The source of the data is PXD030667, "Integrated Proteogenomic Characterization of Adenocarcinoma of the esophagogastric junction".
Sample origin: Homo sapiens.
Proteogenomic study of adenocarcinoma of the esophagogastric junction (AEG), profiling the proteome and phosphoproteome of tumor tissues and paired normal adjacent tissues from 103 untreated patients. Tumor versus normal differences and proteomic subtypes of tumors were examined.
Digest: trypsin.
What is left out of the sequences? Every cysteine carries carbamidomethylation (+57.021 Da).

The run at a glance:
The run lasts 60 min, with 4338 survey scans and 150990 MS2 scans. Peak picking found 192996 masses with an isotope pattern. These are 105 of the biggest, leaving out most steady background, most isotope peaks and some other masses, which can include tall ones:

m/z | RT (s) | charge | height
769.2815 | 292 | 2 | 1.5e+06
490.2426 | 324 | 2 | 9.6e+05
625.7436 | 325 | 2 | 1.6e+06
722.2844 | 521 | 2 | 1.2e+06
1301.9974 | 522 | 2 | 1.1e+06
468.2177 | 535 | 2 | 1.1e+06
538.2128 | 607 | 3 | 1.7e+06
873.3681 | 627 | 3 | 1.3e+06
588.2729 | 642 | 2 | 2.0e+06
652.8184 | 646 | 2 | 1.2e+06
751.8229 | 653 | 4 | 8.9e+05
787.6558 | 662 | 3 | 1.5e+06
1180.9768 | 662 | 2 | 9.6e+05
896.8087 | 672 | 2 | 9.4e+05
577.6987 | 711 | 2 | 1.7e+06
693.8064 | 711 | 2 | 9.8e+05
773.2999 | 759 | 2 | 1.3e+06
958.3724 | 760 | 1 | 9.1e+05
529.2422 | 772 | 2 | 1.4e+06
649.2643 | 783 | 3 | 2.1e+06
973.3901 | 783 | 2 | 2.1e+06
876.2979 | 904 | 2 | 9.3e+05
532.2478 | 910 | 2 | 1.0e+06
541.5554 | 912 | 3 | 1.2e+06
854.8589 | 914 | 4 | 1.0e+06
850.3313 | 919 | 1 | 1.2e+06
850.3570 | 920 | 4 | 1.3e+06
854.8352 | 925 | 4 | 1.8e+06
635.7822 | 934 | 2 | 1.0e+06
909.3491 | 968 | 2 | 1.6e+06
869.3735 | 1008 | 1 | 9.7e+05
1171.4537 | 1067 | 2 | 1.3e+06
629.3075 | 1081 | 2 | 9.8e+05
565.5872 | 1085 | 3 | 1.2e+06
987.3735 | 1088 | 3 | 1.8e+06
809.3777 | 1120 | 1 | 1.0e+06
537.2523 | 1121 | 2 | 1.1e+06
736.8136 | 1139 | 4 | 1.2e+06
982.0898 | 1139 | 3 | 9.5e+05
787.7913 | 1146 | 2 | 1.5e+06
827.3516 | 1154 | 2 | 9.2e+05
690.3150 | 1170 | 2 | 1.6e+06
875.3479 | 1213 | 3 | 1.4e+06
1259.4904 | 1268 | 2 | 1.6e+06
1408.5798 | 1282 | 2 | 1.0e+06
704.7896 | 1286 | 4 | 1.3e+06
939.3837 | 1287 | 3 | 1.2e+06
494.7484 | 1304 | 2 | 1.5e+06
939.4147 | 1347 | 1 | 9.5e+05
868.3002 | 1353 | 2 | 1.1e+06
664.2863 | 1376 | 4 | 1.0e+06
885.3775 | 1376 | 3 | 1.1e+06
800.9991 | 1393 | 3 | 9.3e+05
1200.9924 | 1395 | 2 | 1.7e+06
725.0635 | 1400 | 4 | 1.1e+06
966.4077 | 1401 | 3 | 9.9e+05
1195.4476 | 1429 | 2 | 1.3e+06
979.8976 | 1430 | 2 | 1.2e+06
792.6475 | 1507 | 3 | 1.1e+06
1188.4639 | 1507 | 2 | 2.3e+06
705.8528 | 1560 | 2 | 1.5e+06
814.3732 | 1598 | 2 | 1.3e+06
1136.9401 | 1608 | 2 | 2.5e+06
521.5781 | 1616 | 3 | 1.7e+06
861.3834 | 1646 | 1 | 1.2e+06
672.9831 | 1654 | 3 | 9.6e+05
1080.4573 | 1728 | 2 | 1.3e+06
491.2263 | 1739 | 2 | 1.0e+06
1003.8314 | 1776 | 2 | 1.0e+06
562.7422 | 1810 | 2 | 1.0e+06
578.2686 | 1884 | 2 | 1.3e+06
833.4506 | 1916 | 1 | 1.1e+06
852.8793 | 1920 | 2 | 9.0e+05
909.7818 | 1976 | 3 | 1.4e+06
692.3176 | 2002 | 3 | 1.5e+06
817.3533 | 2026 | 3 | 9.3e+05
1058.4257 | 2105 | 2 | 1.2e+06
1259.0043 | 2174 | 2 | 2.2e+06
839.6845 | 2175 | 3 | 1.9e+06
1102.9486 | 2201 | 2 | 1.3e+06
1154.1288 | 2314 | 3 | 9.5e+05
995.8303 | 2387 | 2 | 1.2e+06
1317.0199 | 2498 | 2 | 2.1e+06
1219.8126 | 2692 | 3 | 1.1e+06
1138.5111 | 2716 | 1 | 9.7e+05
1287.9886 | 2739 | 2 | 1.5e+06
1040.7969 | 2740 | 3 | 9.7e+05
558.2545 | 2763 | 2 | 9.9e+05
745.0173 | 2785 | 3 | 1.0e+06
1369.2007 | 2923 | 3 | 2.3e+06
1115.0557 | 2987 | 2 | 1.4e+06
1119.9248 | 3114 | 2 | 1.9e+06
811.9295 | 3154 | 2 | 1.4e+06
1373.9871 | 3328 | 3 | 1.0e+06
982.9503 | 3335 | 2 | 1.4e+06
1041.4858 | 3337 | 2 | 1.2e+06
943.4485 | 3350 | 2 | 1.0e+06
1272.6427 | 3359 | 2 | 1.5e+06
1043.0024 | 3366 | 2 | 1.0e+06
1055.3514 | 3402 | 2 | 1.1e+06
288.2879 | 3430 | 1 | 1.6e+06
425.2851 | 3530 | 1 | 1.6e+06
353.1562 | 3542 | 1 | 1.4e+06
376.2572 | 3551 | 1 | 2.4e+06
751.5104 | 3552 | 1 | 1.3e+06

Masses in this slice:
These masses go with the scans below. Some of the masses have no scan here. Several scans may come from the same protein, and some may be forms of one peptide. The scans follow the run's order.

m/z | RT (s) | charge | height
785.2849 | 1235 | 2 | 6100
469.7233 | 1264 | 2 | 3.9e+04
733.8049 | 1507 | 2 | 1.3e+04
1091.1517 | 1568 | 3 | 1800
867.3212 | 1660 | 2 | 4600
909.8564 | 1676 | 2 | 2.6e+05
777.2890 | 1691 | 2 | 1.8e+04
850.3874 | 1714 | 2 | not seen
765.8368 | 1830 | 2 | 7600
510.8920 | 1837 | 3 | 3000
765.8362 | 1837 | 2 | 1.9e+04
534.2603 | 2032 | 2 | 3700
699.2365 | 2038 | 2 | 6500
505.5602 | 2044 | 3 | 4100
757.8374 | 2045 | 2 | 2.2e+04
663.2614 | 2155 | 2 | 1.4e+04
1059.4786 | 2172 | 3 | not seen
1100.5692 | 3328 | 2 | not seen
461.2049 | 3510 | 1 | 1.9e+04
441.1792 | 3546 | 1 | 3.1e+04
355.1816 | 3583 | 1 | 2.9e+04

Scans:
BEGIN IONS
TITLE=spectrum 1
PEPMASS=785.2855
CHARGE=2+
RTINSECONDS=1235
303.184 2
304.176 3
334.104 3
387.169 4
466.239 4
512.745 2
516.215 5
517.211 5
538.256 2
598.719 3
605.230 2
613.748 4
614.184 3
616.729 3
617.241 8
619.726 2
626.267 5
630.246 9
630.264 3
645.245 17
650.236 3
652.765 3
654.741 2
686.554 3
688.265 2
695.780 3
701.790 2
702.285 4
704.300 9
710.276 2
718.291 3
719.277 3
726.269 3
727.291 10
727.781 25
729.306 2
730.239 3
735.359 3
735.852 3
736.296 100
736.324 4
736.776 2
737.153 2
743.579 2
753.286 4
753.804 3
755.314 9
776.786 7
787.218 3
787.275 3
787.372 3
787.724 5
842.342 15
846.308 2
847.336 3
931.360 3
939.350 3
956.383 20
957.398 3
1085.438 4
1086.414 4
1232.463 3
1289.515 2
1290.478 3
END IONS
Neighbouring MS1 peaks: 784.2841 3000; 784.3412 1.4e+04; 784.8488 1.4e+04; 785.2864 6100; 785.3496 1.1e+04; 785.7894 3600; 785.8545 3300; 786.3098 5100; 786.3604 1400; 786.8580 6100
Peaks accounted for: 466.239 y3+, 626.267 y4+, 755.314 y5+, 842.342 y6+, 956.383 y7+, 1085.438 y8+, 1232.463 y9+, 616.729 y9++, 645.245 y10++, 701.790 y11++, 614.184 b5+, 939.350 y7-NH3+, 387.169 b4-H3PO4+, 516.215 b5-H3PO4+, 630.264 b6-H3PO4+, 736.296 prec-H3PO4++, 753.286 prec-CH4SO++, 776.786 prec-NH3++, 334.104 GM[Oxidation]E internal
Call: S[Phospho]IGM[Oxidation]ENSECYQR (confidence 99%)

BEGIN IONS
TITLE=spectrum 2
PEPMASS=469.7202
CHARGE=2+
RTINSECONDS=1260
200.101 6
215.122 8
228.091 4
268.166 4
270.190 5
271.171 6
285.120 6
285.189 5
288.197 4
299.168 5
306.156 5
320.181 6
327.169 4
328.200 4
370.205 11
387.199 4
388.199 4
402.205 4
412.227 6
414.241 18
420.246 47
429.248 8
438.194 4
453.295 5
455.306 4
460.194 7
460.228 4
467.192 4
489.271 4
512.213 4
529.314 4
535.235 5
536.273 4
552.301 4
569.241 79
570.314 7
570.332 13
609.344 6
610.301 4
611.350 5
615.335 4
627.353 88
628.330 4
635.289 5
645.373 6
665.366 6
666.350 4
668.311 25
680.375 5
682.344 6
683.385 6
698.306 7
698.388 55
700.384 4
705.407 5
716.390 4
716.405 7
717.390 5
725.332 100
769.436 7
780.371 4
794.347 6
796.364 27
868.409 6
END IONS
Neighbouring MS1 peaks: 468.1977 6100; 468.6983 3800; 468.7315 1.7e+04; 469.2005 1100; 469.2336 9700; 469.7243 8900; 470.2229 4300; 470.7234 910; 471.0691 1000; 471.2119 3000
Peaks accounted for: 288.197 y2+, 512.213 y4+, 569.241 y5+, 285.120 y5++, 668.311 y6+, 725.332 y7+, 796.364 y8+, 370.205 b5+, 270.190 y2-H2O+, 271.171 y2-NH3+, 414.241 y4-H3PO4+, 570.332 y6-H3PO4+, 627.353 y7-H3PO4+, 698.388 y8-H3PO4+, 769.436 y9-H3PO4+, 666.350 b9-H3PO4+, 200.101 AAG internal, 299.168 AAGV internal
Call: AAAGVGGS[Phospho]LR (confidence 99%)

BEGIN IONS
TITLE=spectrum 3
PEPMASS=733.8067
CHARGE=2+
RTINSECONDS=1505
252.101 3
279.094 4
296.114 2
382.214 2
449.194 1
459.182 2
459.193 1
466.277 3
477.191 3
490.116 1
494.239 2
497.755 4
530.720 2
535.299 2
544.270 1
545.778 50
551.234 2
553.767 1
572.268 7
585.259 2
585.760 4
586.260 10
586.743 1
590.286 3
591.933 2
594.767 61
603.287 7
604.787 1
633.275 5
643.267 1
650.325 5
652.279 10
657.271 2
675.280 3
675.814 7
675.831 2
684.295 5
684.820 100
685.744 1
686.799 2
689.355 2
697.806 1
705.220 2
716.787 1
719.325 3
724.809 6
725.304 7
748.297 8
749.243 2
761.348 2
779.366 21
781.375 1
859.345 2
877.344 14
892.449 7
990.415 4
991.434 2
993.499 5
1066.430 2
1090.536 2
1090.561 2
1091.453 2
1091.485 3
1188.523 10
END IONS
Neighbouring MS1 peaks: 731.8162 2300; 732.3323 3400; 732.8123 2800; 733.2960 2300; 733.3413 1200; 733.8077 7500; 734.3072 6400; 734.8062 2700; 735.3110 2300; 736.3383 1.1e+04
Peaks accounted for: 466.277 y3+, 633.275 y4+, 748.297 y5+, 877.344 y6+, 990.415 y7+, 1091.485 y8+, 1188.523 y9+, 594.767 y9++, 652.279 y10++, 279.094 b2+, 477.191 b4+, 590.286 b5+, 719.325 b6+, 535.299 y4-H3PO4+, 650.325 y5-H3PO4+, 779.366 y6-H3PO4+, 859.345 y6-H2O+, 892.449 y7-H3PO4+, 993.499 y8-H3PO4+, 1090.561 y9-H3PO4+, 545.778 y9-H3PO4++, 585.760 y9-H2O++, 586.260 y9-NH3++, 603.287 y10-H3PO4++, 643.267 y10-H2O++, 459.193 b4-H2O+, 572.268 b5-H2O+, 1066.430 b9-H3PO4+, 684.820 prec-H3PO4++, 724.809 prec-H2O++, 725.304 prec-NH3++
Call: YDPTIEDS[Phospho]YRK (confidence 99%)

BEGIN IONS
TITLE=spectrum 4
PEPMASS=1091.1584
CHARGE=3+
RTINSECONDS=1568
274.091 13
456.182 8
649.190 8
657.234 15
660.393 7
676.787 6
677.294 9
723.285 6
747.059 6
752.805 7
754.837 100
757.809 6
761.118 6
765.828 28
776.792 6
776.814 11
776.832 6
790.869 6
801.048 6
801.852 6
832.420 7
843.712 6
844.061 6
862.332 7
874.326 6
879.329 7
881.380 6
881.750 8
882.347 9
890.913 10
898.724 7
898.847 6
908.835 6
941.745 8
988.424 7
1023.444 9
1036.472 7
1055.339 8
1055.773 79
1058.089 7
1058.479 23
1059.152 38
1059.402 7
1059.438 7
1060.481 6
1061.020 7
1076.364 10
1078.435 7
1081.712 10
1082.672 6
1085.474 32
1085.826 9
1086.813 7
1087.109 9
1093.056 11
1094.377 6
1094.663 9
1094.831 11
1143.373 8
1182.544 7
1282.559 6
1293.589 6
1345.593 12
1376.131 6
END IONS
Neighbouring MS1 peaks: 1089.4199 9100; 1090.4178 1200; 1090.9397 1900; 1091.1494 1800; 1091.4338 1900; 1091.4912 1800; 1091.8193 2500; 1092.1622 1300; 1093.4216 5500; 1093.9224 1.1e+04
Peaks accounted for: 832.420 y8+, 456.182 b5+, 1036.472 b20++, 1061.020 y20-H3PO4++, 881.380 b17-NH3++, 1058.479 prec-H3PO4+++, 1085.474 prec-NH3+++
Call: SGSSHAPQDVSLSYPQHHVGNSS[Phospho]PTSTSPSR (confidence 35%) / SGSSHAPQDVSLSYPQHHVGNS[Phospho]SPTSTSPSR (confidence 5%)
The fragments leave the site open.

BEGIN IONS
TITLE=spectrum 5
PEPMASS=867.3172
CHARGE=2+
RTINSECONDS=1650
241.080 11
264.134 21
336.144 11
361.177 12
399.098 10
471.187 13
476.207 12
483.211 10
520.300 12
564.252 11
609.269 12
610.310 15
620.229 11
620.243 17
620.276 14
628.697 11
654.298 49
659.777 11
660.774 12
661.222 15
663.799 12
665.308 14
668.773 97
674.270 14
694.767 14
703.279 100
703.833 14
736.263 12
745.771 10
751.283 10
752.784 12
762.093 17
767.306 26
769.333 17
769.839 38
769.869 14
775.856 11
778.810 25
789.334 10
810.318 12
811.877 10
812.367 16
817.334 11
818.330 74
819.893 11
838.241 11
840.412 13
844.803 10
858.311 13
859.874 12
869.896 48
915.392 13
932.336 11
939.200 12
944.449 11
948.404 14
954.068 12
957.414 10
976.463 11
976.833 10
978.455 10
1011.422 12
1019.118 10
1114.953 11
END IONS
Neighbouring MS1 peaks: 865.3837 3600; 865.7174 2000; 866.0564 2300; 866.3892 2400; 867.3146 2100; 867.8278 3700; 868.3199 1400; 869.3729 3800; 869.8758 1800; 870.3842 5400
Peaks accounted for: 361.177 y3+, 620.243 y11++, 668.773 y12++, 957.414 y9-H2O+, 659.777 y12-H2O++, 703.279 y13-H3PO4++, 661.222 b6-H3PO4+, 838.241 b7-H2O+, 932.336 b9-H3PO4+, 818.330 prec-H3PO4++, 858.311 prec-H2O++
Call: TES[Phospho]PPS[Phospho]PSSDVEDAR (confidence 55%) / TES[Phospho]PPSPSS[Phospho]DVEDAR (confidence 10%) / TES[Phospho]PPSPS[Phospho]SDVEDAR (confidence 10%) / T[Phospho]ESPPS[Phospho]PSSDVEDAR (confidence 5%)
The fragments leave the site open.

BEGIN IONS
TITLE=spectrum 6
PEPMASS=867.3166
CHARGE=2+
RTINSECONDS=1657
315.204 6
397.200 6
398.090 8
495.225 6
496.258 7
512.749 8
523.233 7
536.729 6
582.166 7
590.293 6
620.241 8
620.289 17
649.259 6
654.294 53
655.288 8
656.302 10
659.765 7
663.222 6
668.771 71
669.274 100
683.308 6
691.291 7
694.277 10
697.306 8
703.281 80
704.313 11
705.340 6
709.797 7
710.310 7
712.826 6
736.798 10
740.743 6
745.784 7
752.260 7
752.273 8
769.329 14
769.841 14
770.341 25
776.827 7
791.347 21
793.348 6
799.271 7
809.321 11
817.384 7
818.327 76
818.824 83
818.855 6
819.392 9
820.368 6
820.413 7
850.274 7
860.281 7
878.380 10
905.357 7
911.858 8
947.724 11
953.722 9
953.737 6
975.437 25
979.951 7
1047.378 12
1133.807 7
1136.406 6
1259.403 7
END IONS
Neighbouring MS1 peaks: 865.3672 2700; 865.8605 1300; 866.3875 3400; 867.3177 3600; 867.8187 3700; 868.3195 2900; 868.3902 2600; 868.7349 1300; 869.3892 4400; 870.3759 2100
Peaks accounted for: 704.313 y6+, 791.347 y7+, 878.380 y8+, 975.437 y9+, 620.241 y11++, 668.771 y12++, 752.273 y13++, 398.090 b3+, 659.765 y12-H2O++, 703.281 y13-H3PO4++, 1047.378 b10-H3PO4+, 818.327 prec-H3PO4++, 669.274 y12++ isotope, 818.824 prec-H3PO4++ isotope
Call: TES[Phospho]PPS[Phospho]PSSDVEDAR (confidence 95%)

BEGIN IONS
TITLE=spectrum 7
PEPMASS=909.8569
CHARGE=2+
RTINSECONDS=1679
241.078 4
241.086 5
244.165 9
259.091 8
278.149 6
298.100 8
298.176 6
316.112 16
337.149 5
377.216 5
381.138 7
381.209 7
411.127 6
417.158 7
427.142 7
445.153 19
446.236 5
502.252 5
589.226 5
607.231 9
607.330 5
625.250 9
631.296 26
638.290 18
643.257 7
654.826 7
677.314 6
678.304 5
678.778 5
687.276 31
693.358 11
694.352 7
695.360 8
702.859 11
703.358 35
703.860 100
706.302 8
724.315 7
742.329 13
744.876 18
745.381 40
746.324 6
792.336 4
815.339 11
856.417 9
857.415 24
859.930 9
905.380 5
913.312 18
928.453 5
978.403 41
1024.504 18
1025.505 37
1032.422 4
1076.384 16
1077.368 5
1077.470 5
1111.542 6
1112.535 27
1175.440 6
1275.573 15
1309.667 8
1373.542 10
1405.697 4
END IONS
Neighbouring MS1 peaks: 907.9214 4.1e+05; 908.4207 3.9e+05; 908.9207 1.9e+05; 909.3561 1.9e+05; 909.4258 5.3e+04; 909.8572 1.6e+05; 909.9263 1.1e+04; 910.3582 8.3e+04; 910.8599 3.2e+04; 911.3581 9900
Peaks accounted for: no ion series assigned
Call: no confident match

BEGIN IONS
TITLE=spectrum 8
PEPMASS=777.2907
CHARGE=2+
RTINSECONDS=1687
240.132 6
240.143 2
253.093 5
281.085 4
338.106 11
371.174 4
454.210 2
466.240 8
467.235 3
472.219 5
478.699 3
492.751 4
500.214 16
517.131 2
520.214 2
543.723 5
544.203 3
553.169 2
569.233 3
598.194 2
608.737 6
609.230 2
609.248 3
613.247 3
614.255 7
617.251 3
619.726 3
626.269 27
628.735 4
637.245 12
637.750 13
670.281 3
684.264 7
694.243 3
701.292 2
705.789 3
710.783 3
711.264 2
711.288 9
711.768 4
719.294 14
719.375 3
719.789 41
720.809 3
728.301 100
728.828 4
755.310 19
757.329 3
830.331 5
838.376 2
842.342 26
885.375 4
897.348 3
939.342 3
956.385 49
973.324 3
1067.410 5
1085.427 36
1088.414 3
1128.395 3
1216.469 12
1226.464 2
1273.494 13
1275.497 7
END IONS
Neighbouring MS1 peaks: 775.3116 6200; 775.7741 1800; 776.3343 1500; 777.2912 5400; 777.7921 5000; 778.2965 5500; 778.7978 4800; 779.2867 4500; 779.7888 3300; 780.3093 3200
Against scan 1, this peptide measures about 15.99 Da lighter. Shared peaks include scan 1's y3+, y4+, y5+, y6+, y7+ and y8+. Moved by the same mass, divided by the ion's charge: scan 1's b5+ to 598.194, y9+ to 1216.469, y9++ to 608.737, y10++ to 637.245.
Peaks accounted for: 466.240 y3+, 626.269 y4+, 755.310 y5+, 842.342 y6+, 956.385 y7+, 478.699 y7++, 1085.427 y8+, 1216.469 y9+, 608.737 y9++, 1273.494 y10+, 637.245 y10++, 281.085 b2+, 338.106 b3+, 598.194 b5+, 609.248 y4-NH3+, 1067.410 y8-H2O+, 628.735 y10-NH3++, 240.132 b3-H3PO4+, 371.174 b4-H3PO4+, 500.214 b5-H3PO4+, 614.255 b6-H3PO4+, 701.292 b7-H3PO4+, 830.331 b8-H3PO4+, 253.093 a2+, 728.301 prec-H3PO4++, 637.750 y10++ isotope
Call: S[Phospho]IGMENSECYQR (confidence 99%)

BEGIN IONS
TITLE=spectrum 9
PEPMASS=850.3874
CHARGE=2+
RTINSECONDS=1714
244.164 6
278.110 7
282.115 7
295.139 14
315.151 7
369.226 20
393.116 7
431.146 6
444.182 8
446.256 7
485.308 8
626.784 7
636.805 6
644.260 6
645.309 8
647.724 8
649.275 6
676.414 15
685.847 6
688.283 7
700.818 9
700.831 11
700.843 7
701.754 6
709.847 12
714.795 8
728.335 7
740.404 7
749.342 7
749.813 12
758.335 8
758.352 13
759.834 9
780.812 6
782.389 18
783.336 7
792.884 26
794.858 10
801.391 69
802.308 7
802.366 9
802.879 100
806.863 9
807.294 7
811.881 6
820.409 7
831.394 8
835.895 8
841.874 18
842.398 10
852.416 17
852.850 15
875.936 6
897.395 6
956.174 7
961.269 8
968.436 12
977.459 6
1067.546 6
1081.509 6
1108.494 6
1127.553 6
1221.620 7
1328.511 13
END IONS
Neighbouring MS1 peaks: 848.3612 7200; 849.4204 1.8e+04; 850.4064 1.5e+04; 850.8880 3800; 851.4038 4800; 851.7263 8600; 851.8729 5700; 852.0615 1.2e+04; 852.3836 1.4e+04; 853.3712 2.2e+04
Peaks accounted for: 244.164 y2+, 485.308 y5+, 782.389 y7+, 393.116 b3+, 709.847 y14-NH3++, 295.139 b3-H3PO4+, 820.409 b9-H3PO4+, 728.335 b15-H3PO4++, 801.391 prec-H3PO4++, 841.874 prec-NH3++
Call: S[Phospho]PQSPGGNICHLGAPK (confidence 75%) / SPQS[Phospho]PGGNICHLGAPK (confidence 15%)
The fragments leave the site open.

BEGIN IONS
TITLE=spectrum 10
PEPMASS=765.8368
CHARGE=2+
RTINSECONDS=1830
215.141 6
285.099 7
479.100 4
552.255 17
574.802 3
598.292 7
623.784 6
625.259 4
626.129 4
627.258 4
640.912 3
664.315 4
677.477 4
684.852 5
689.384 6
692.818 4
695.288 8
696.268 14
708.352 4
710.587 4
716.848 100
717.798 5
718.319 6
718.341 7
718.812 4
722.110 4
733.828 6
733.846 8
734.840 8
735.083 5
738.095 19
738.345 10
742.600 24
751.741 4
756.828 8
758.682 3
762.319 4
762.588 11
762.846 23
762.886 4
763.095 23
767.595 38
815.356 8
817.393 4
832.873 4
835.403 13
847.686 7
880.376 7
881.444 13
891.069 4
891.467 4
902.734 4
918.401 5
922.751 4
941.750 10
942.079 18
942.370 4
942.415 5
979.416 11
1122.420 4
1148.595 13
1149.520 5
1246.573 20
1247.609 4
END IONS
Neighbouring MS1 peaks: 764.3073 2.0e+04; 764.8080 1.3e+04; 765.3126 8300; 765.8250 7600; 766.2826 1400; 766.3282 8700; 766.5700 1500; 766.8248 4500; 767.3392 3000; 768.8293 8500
Peaks accounted for: 696.268 y5+, 979.416 y8+, 1149.520 y10+, 1246.573 y11+, 623.784 y11++, 285.099 b2+, 552.255 b5+, 835.403 b8+, 598.292 y5-H3PO4+, 881.444 y8-H3PO4+, 1148.595 y11-H3PO4+, 574.802 y11-H3PO4++, 817.393 b8-H2O+, 716.848 prec-H3PO4++, 756.828 prec-H2O++
Call: M[Oxidation]HPGLPSVPT[Phospho]QDR (confidence 90%)

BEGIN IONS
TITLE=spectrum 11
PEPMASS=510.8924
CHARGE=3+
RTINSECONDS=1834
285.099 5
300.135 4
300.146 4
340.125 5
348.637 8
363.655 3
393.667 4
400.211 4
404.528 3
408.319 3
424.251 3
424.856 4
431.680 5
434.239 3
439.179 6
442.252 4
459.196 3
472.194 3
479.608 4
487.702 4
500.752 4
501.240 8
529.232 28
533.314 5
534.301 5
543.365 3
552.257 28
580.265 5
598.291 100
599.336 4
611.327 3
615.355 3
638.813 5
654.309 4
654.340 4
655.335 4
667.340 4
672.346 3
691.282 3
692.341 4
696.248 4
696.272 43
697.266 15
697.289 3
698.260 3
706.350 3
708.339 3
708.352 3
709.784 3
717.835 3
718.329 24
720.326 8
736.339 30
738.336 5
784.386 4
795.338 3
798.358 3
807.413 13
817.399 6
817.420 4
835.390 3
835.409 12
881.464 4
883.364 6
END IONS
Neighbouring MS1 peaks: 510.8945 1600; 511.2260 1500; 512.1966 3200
Same neutral mass as scan 10, in a different charge state and at about the same time. Shared peaks include that scan's b2+, b5+, b8+ and y5+.
Peaks accounted for: 696.272 y5+, 348.637 y5++, 795.338 y6+, 285.099 b2+, 439.179 b4+, 552.257 b5+, 736.339 b7+, 835.409 b8+, 501.240 y4-H3PO4+, 598.291 y5-H3PO4+, 340.125 y5-NH3++, 784.386 y7-H3PO4+, 672.346 b7-CH4SO+, 718.329 b7-H2O+, 817.399 b8-H2O+, 708.352 a7+, 807.413 a8+
Call: M[Oxidation]HPGLPSVPT[Phospho]QDR (confidence 99%)

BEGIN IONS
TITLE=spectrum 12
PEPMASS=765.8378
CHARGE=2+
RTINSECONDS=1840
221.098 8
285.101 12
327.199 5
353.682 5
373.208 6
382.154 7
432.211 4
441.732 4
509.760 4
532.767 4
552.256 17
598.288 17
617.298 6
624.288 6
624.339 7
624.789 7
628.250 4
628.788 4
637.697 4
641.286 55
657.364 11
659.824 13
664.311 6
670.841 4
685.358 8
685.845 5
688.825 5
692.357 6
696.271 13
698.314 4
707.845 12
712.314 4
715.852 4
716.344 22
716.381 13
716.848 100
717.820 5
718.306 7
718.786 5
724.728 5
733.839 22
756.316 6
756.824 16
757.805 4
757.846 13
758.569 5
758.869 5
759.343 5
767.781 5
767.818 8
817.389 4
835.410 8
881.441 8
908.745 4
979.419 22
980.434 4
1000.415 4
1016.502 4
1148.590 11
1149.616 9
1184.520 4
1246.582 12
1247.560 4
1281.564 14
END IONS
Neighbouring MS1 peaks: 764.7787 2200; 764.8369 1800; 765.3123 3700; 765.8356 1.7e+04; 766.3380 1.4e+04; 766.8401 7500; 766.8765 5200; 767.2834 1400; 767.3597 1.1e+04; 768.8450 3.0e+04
Same precursor as scan 10 and at about the same time. The peaks in common include scan 10's b2+, b5+, b8+, y5+, y8+ and y11+.
Peaks accounted for: 696.271 y5+, 979.419 y8+, 1246.582 y11+, 285.101 b2+, 382.154 b3+, 552.256 b5+, 835.410 b8+, 598.288 y5-H3PO4+, 881.441 y8-H3PO4+, 716.848 prec-H3PO4++, 733.839 prec-CH4SO++
Call: M[Oxidation]HPGLPSVPT[Phospho]QDR (confidence 90%)

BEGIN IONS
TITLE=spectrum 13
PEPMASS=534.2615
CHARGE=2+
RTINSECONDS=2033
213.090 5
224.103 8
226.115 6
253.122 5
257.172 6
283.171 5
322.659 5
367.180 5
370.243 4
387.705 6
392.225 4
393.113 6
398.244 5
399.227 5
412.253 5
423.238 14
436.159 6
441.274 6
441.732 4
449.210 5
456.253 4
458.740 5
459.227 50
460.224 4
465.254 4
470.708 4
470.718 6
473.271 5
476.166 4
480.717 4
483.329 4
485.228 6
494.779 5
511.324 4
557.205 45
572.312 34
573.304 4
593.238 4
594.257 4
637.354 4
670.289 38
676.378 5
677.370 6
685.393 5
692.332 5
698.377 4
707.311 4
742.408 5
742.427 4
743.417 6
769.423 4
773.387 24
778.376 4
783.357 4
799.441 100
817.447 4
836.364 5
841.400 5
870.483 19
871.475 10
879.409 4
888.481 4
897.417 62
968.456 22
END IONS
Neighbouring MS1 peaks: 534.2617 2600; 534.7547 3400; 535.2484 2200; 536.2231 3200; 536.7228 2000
Peaks accounted for: 557.205 y5+, 670.289 y6+, 897.417 y9+, 449.210 y9++, 968.456 y10+, 398.244 b5+, 511.324 b6+, 459.227 y5-H3PO4+, 572.312 y6-H3PO4+, 685.393 y7-H3PO4+, 742.427 y8-H3PO4+, 799.441 y9-H3PO4+, 879.409 y9-H2O+, 870.483 y10-H3PO4+, 637.354 b8-H3PO4+, 370.243 a5+, 483.329 a6+
Call: VAGGLLGS[Phospho]GTR (confidence 60%) / VAGGLLGSGT[Phospho]R (confidence 40%)
The fragments leave the site open.

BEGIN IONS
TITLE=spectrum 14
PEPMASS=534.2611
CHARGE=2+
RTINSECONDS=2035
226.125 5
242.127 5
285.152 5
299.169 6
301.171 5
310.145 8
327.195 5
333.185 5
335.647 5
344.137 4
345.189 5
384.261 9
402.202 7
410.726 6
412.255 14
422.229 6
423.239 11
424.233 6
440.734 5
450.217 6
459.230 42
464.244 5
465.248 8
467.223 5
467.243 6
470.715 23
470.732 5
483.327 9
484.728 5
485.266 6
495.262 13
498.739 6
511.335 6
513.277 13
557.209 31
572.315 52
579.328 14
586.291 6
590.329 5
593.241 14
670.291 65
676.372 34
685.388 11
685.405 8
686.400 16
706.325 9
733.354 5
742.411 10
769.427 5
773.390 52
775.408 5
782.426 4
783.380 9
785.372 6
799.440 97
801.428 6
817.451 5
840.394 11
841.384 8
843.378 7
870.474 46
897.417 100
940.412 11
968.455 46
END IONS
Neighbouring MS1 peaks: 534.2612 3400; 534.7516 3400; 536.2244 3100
Peaks accounted for: 333.185 y3+, 557.209 y5+, 670.291 y6+, 335.647 y6++, 783.380 y7+, 840.394 y8+, 897.417 y9+, 968.455 y10+, 484.728 y10++, 285.152 b4+, 402.202 y4-H3PO4+, 459.230 y5-H3PO4+, 572.315 y6-H3PO4+, 685.405 y7-H3PO4+, 742.411 y8-H3PO4+, 799.440 y9-H3PO4+, 870.474 y10-H3PO4+, 299.169 AGGL internal
Call: VAGGLLGS[Phospho]GTR (confidence 90%) / VAGGLLGSGT[Phospho]R (confidence 5%)
The fragments leave the site open.

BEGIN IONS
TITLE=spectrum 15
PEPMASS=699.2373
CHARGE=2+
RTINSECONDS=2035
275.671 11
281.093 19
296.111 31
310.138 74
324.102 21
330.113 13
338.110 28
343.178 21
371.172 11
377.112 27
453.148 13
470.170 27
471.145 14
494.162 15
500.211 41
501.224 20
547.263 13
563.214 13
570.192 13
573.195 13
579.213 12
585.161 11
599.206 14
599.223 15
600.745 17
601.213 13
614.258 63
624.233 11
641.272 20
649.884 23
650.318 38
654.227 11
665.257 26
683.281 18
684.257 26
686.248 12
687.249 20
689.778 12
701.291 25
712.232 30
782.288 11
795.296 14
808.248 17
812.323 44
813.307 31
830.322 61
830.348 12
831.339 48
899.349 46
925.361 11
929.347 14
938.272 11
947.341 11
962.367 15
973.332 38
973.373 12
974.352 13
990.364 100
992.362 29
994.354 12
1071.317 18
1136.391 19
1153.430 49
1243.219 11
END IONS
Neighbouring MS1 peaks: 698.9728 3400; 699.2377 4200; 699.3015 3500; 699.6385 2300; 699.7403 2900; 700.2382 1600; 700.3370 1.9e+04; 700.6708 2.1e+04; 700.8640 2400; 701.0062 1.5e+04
Against scan 8, the neutral mass is about 156.11 Da lighter. Shared peaks include scan 8's b2+ and b3+. Shifted by that mass: that scan's y3+ to 310.138 (y2+ here), y4+ to 470.170 (y3+ here), y5+ to 599.206 (y4+ here), y6+ to 686.248 (y5+ here).
Peaks accounted for: 310.138 y2+, 470.170 y3+, 599.206 y4+, 686.248 y5+, 929.347 y7+, 281.093 b2+, 338.110 b3+, 712.232 b6+, 453.148 y3-NH3+, 782.288 y6-H2O+, 371.172 b4-H3PO4+, 500.211 b5-H3PO4+, 614.258 b6-H3PO4+, 701.291 b7-H3PO4+, 830.322 b8-H3PO4+, 990.364 b9-H3PO4+, 1071.317 b9-NH3+, 1153.430 b10-H3PO4+, 324.102 CY internal, 377.112 SEC internal
Call: S[Phospho]IGMENSECYQ (confidence 99%)

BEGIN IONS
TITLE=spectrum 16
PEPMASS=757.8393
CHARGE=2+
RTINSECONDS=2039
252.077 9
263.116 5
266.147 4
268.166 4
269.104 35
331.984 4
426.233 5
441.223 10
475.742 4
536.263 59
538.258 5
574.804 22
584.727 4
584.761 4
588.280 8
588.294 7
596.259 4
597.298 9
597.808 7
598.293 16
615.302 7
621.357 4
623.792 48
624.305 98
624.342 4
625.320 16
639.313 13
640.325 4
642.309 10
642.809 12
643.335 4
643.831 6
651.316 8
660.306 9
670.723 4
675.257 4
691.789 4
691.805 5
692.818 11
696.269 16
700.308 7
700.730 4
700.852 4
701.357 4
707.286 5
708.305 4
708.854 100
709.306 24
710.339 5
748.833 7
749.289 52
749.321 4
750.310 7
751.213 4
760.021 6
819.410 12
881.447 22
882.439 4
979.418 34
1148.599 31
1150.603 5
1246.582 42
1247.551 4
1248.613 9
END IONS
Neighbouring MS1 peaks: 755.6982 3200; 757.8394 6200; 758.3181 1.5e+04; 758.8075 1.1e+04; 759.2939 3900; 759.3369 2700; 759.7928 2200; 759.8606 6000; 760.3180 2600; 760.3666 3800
Against scan 11, this peptide measures about 15.99 Da lighter. The peaks in common include that scan's y5+. Shifted by that mass: that scan's b2+ to 269.104, b5+ to 536.263, b8+ to 819.410.
Peaks accounted for: 696.269 y5+, 979.418 y8+, 1246.582 y11+, 623.792 y11++, 269.104 b2+, 536.263 b5+, 819.410 b8+, 598.293 y5-H3PO4+, 881.447 y8-H3PO4+, 441.223 y8-H3PO4++, 1148.599 y11-H3PO4+, 574.804 y11-H3PO4++, 643.335 y12-H3PO4++, 615.302 b6-H2O+, 708.854 prec-H3PO4++, 748.833 prec-H2O++, 749.321 prec-NH3++, 268.166 PGL internal, 643.831 y12-H3PO4++ isotope
Call: MHPGLPSVPT[Phospho]QDR (confidence 90%)

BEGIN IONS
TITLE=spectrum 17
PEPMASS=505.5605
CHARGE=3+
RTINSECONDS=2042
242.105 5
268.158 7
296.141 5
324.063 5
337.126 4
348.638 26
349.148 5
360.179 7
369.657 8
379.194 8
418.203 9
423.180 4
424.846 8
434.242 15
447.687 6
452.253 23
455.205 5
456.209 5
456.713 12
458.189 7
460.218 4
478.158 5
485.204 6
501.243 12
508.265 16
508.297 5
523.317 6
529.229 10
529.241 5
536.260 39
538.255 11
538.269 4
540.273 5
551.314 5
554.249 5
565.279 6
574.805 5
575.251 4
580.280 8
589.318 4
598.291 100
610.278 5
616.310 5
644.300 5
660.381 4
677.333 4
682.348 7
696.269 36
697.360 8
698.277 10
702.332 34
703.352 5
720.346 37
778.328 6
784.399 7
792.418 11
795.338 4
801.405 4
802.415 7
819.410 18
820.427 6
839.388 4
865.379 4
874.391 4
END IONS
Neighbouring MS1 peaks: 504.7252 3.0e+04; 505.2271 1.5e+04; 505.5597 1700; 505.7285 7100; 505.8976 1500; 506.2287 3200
Same neutral mass as scan 16, in a different charge state and at about the same time. Recurring here: scan 16's b5+, b8+ and y5+.
Peaks accounted for: 418.203 y3+, 696.269 y5+, 348.638 y5++, 795.338 y6+, 423.180 b4+, 536.260 b5+, 720.346 b7+, 819.410 b8+, 501.243 y4-H3PO4+, 598.291 y5-H3PO4+, 697.360 y6-H3PO4+, 784.399 y7-H3PO4+, 574.805 y11-H3PO4++, 702.332 b7-H2O+, 801.405 b8-H2O+, 508.265 a5+, 551.314 PGLPSV internal
Call: MHPGLPSVPT[Phospho]QDR (confidence 99%)

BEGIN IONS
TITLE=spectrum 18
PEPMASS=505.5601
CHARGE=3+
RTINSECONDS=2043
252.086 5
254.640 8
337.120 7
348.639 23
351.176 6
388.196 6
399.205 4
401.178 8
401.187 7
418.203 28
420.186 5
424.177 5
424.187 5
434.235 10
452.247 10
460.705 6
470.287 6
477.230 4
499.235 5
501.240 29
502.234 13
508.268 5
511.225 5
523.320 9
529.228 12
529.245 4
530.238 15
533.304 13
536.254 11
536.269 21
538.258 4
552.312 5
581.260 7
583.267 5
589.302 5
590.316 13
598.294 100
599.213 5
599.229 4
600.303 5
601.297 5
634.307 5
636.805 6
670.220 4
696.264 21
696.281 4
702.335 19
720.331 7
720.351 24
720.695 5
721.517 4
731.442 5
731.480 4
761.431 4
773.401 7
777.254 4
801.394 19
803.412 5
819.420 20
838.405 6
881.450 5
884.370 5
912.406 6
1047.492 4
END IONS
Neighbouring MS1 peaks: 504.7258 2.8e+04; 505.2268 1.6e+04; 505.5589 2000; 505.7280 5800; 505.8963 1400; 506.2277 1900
The same precursor as scan 17 and at about the same time. The peaks in common include scan 17's b5+, b7+, b8+, y3+, y5+ and y5++.
Peaks accounted for: 418.203 y3+, 599.213 y4+, 696.264 y5+, 348.639 y5++, 536.269 b5+, 720.351 b7+, 819.420 b8+, 401.178 y3-NH3+, 501.240 y4-H3PO4+, 598.294 y5-H3PO4+, 881.450 y8-H3PO4+, 702.335 b7-H2O+, 801.394 b8-H2O+, 508.268 a5+
Call: MHPGLPSVPT[Phospho]QDR (confidence 90%)

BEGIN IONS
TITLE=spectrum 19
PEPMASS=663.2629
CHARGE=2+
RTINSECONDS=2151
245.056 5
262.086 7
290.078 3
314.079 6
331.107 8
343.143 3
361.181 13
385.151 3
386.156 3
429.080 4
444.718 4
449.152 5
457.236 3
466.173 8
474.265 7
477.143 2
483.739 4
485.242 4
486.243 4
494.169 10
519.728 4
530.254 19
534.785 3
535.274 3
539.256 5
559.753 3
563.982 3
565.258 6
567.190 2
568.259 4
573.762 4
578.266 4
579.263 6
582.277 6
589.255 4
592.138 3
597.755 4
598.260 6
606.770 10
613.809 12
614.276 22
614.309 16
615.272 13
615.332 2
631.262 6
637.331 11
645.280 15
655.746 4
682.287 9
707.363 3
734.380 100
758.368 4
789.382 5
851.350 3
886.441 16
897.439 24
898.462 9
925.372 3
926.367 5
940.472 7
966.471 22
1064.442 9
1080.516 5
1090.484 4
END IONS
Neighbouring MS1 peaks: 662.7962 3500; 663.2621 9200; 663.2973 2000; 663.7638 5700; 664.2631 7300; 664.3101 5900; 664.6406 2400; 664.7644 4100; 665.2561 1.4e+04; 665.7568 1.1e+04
Peaks accounted for: 361.181 y3+, 474.265 y4+, 637.331 y5+, 734.380 y6+, 897.439 y7+, 1064.442 y8+, 262.086 b2+, 429.080 b3+, 592.138 b4+, 457.236 y4-NH3+, 966.471 y8-H3PO4+, 483.739 y8-H3PO4++, 1080.516 y9-H3PO4+, 245.056 b2-NH3+, 331.107 b3-H3PO4+, 494.169 b4-H3PO4+, 614.276 prec-H3PO4++, 631.262 prec-CH4SO++
Call: M[Oxidation]NS[Phospho]YPYLADR (confidence 99%)

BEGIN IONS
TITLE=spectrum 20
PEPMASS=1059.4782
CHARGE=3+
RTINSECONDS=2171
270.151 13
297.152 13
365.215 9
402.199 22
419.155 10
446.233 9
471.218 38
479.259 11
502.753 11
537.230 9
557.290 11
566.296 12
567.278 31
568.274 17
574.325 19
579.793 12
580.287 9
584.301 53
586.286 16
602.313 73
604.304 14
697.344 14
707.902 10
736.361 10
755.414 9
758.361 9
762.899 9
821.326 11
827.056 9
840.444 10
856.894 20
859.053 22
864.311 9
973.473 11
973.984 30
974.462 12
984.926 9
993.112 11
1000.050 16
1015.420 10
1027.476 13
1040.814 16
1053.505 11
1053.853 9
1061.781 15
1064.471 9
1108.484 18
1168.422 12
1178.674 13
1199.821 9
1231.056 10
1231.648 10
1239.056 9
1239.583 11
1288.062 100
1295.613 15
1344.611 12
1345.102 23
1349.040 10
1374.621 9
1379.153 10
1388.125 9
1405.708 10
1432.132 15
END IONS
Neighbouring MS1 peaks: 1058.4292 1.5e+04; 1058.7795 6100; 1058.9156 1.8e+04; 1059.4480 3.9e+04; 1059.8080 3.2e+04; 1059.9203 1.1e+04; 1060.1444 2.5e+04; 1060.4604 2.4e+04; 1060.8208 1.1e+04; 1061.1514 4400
Peaks accounted for: 697.344 y7+, 502.753 y10++, 579.793 y12++, 984.926 y20++, 1288.062 y26++, 1344.611 y27++, 1388.125 y28++, 402.199 b4+, 602.313 b6+, 1239.056 y26-H3PO4++, 1295.613 y27-H3PO4++, 297.152 b3-H2O+, 471.218 b5-H2O+, 584.301 b6-H2O+, 1345.102 y27++ isotope
Call: NSLSSLPTYSTGGAEPTTSS[Phospho]PGGHLPSHGSGR (confidence 30%) / NSLSSLPTYSTGGAEPTTS[Phospho]SPGGHLPSHGSGR (confidence 10%) / NSLSSLPTY[Phospho]STGGAEPTTSSPGGHLPSHGSGR (confidence 5%)
The fragments leave the site open.

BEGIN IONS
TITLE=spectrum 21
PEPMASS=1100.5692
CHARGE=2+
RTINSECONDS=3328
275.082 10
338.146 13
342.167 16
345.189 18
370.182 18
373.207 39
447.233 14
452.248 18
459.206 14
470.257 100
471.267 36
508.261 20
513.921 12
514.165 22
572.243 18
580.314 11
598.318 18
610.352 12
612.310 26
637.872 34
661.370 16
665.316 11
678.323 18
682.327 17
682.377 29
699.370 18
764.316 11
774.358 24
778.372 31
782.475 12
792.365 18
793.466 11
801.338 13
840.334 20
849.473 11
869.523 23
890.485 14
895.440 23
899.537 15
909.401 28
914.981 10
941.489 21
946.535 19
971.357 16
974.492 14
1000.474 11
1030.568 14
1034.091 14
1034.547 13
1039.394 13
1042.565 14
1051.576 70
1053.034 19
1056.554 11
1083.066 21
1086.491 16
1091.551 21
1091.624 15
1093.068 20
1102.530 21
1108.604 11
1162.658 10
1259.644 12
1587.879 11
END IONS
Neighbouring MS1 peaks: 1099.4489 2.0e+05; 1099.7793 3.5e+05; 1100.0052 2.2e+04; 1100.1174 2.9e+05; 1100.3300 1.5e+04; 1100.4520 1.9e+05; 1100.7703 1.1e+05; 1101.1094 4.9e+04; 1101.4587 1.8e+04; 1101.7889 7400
Peaks accounted for: 373.207 y3+, 470.257 y4+, 598.318 y5+, 699.370 y6+, 941.489 y8+, 1259.644 b11+, 452.248 y4-H2O+, 580.314 y5-H2O+, 682.327 y6-NH3+, 1108.604 y10-NH3+, 637.872 b12-H3PO4++, 1051.576 prec-H3PO4++, 1091.551 prec-H2O++
Call: RPLLLS[Phospho]ADELALETQPPEK (confidence 90%)

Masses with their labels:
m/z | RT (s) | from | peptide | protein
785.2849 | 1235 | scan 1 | S[Phospho]IGM[Oxidation]ENSECYQR | MFSD4A
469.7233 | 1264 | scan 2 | AAAGVGGS[Phospho]LR | LZTS2
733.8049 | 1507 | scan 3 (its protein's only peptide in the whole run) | YDPTIEDS[Phospho]YRK | RAP1A (or a close relative) (rests on one peptide)
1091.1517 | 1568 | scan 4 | SGSSHAPQDVSLSYPQHHVGNSS[Phospho]PTSTSPSR (only a guess) | RBM7, if the peptide is right
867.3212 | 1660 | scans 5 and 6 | TES[Phospho]PPS[Phospho]PSSDVEDAR | LZTS2
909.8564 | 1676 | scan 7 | not assigned | -
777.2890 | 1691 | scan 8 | S[Phospho]IGMENSECYQR | MFSD4A
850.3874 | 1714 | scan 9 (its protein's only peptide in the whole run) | S[Phospho]PQSPGGNICHLGAPK (site uncertain) | ZNF576 (rests on one peptide)
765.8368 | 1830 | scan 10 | M[Oxidation]HPGLPSVPT[Phospho]QDR | MFSD4A
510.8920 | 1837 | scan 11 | M[Oxidation]HPGLPSVPT[Phospho]QDR | MFSD4A
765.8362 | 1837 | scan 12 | M[Oxidation]HPGLPSVPT[Phospho]QDR | MFSD4A
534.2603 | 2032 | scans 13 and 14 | VAGGLLGS[Phospho]GTR (site uncertain) | LZTS2
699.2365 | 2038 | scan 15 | S[Phospho]IGMENSECYQ | MFSD4A
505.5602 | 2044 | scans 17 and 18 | MHPGLPSVPT[Phospho]QDR | MFSD4A
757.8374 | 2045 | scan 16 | MHPGLPSVPT[Phospho]QDR | MFSD4A
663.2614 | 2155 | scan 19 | M[Oxidation]NS[Phospho]YPYLADR | RBM7
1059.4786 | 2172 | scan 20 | NSLSSLPTYSTGGAEPTTSS[Phospho]PGGHLPSHGSGR (only a guess) | LZTS2, if the peptide is right
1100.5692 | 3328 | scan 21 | RPLLLS[Phospho]ADELALETQPPEK | MFSD4A
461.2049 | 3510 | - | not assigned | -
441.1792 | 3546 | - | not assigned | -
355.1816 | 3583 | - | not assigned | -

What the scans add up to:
- Scans 1, 8, 10, 11, 12, 15, 16, 17, 18 and 21: 4 peptides of Major facilitator superfamily domain-containing protein 4A (MFSD4A, Q8N468). These scans cover residues 254-272 and 490-514 of its 514 residues.
- Scans 2, 5, 6, 13 and 14: 3 peptides of Leucine zipper putative tumor suppressor 2 (LZTS2, Q9BRK4). These scans cover residues 97-111, 289-299 and 563-572 of its 669 residues. Scan 20 may belong here too.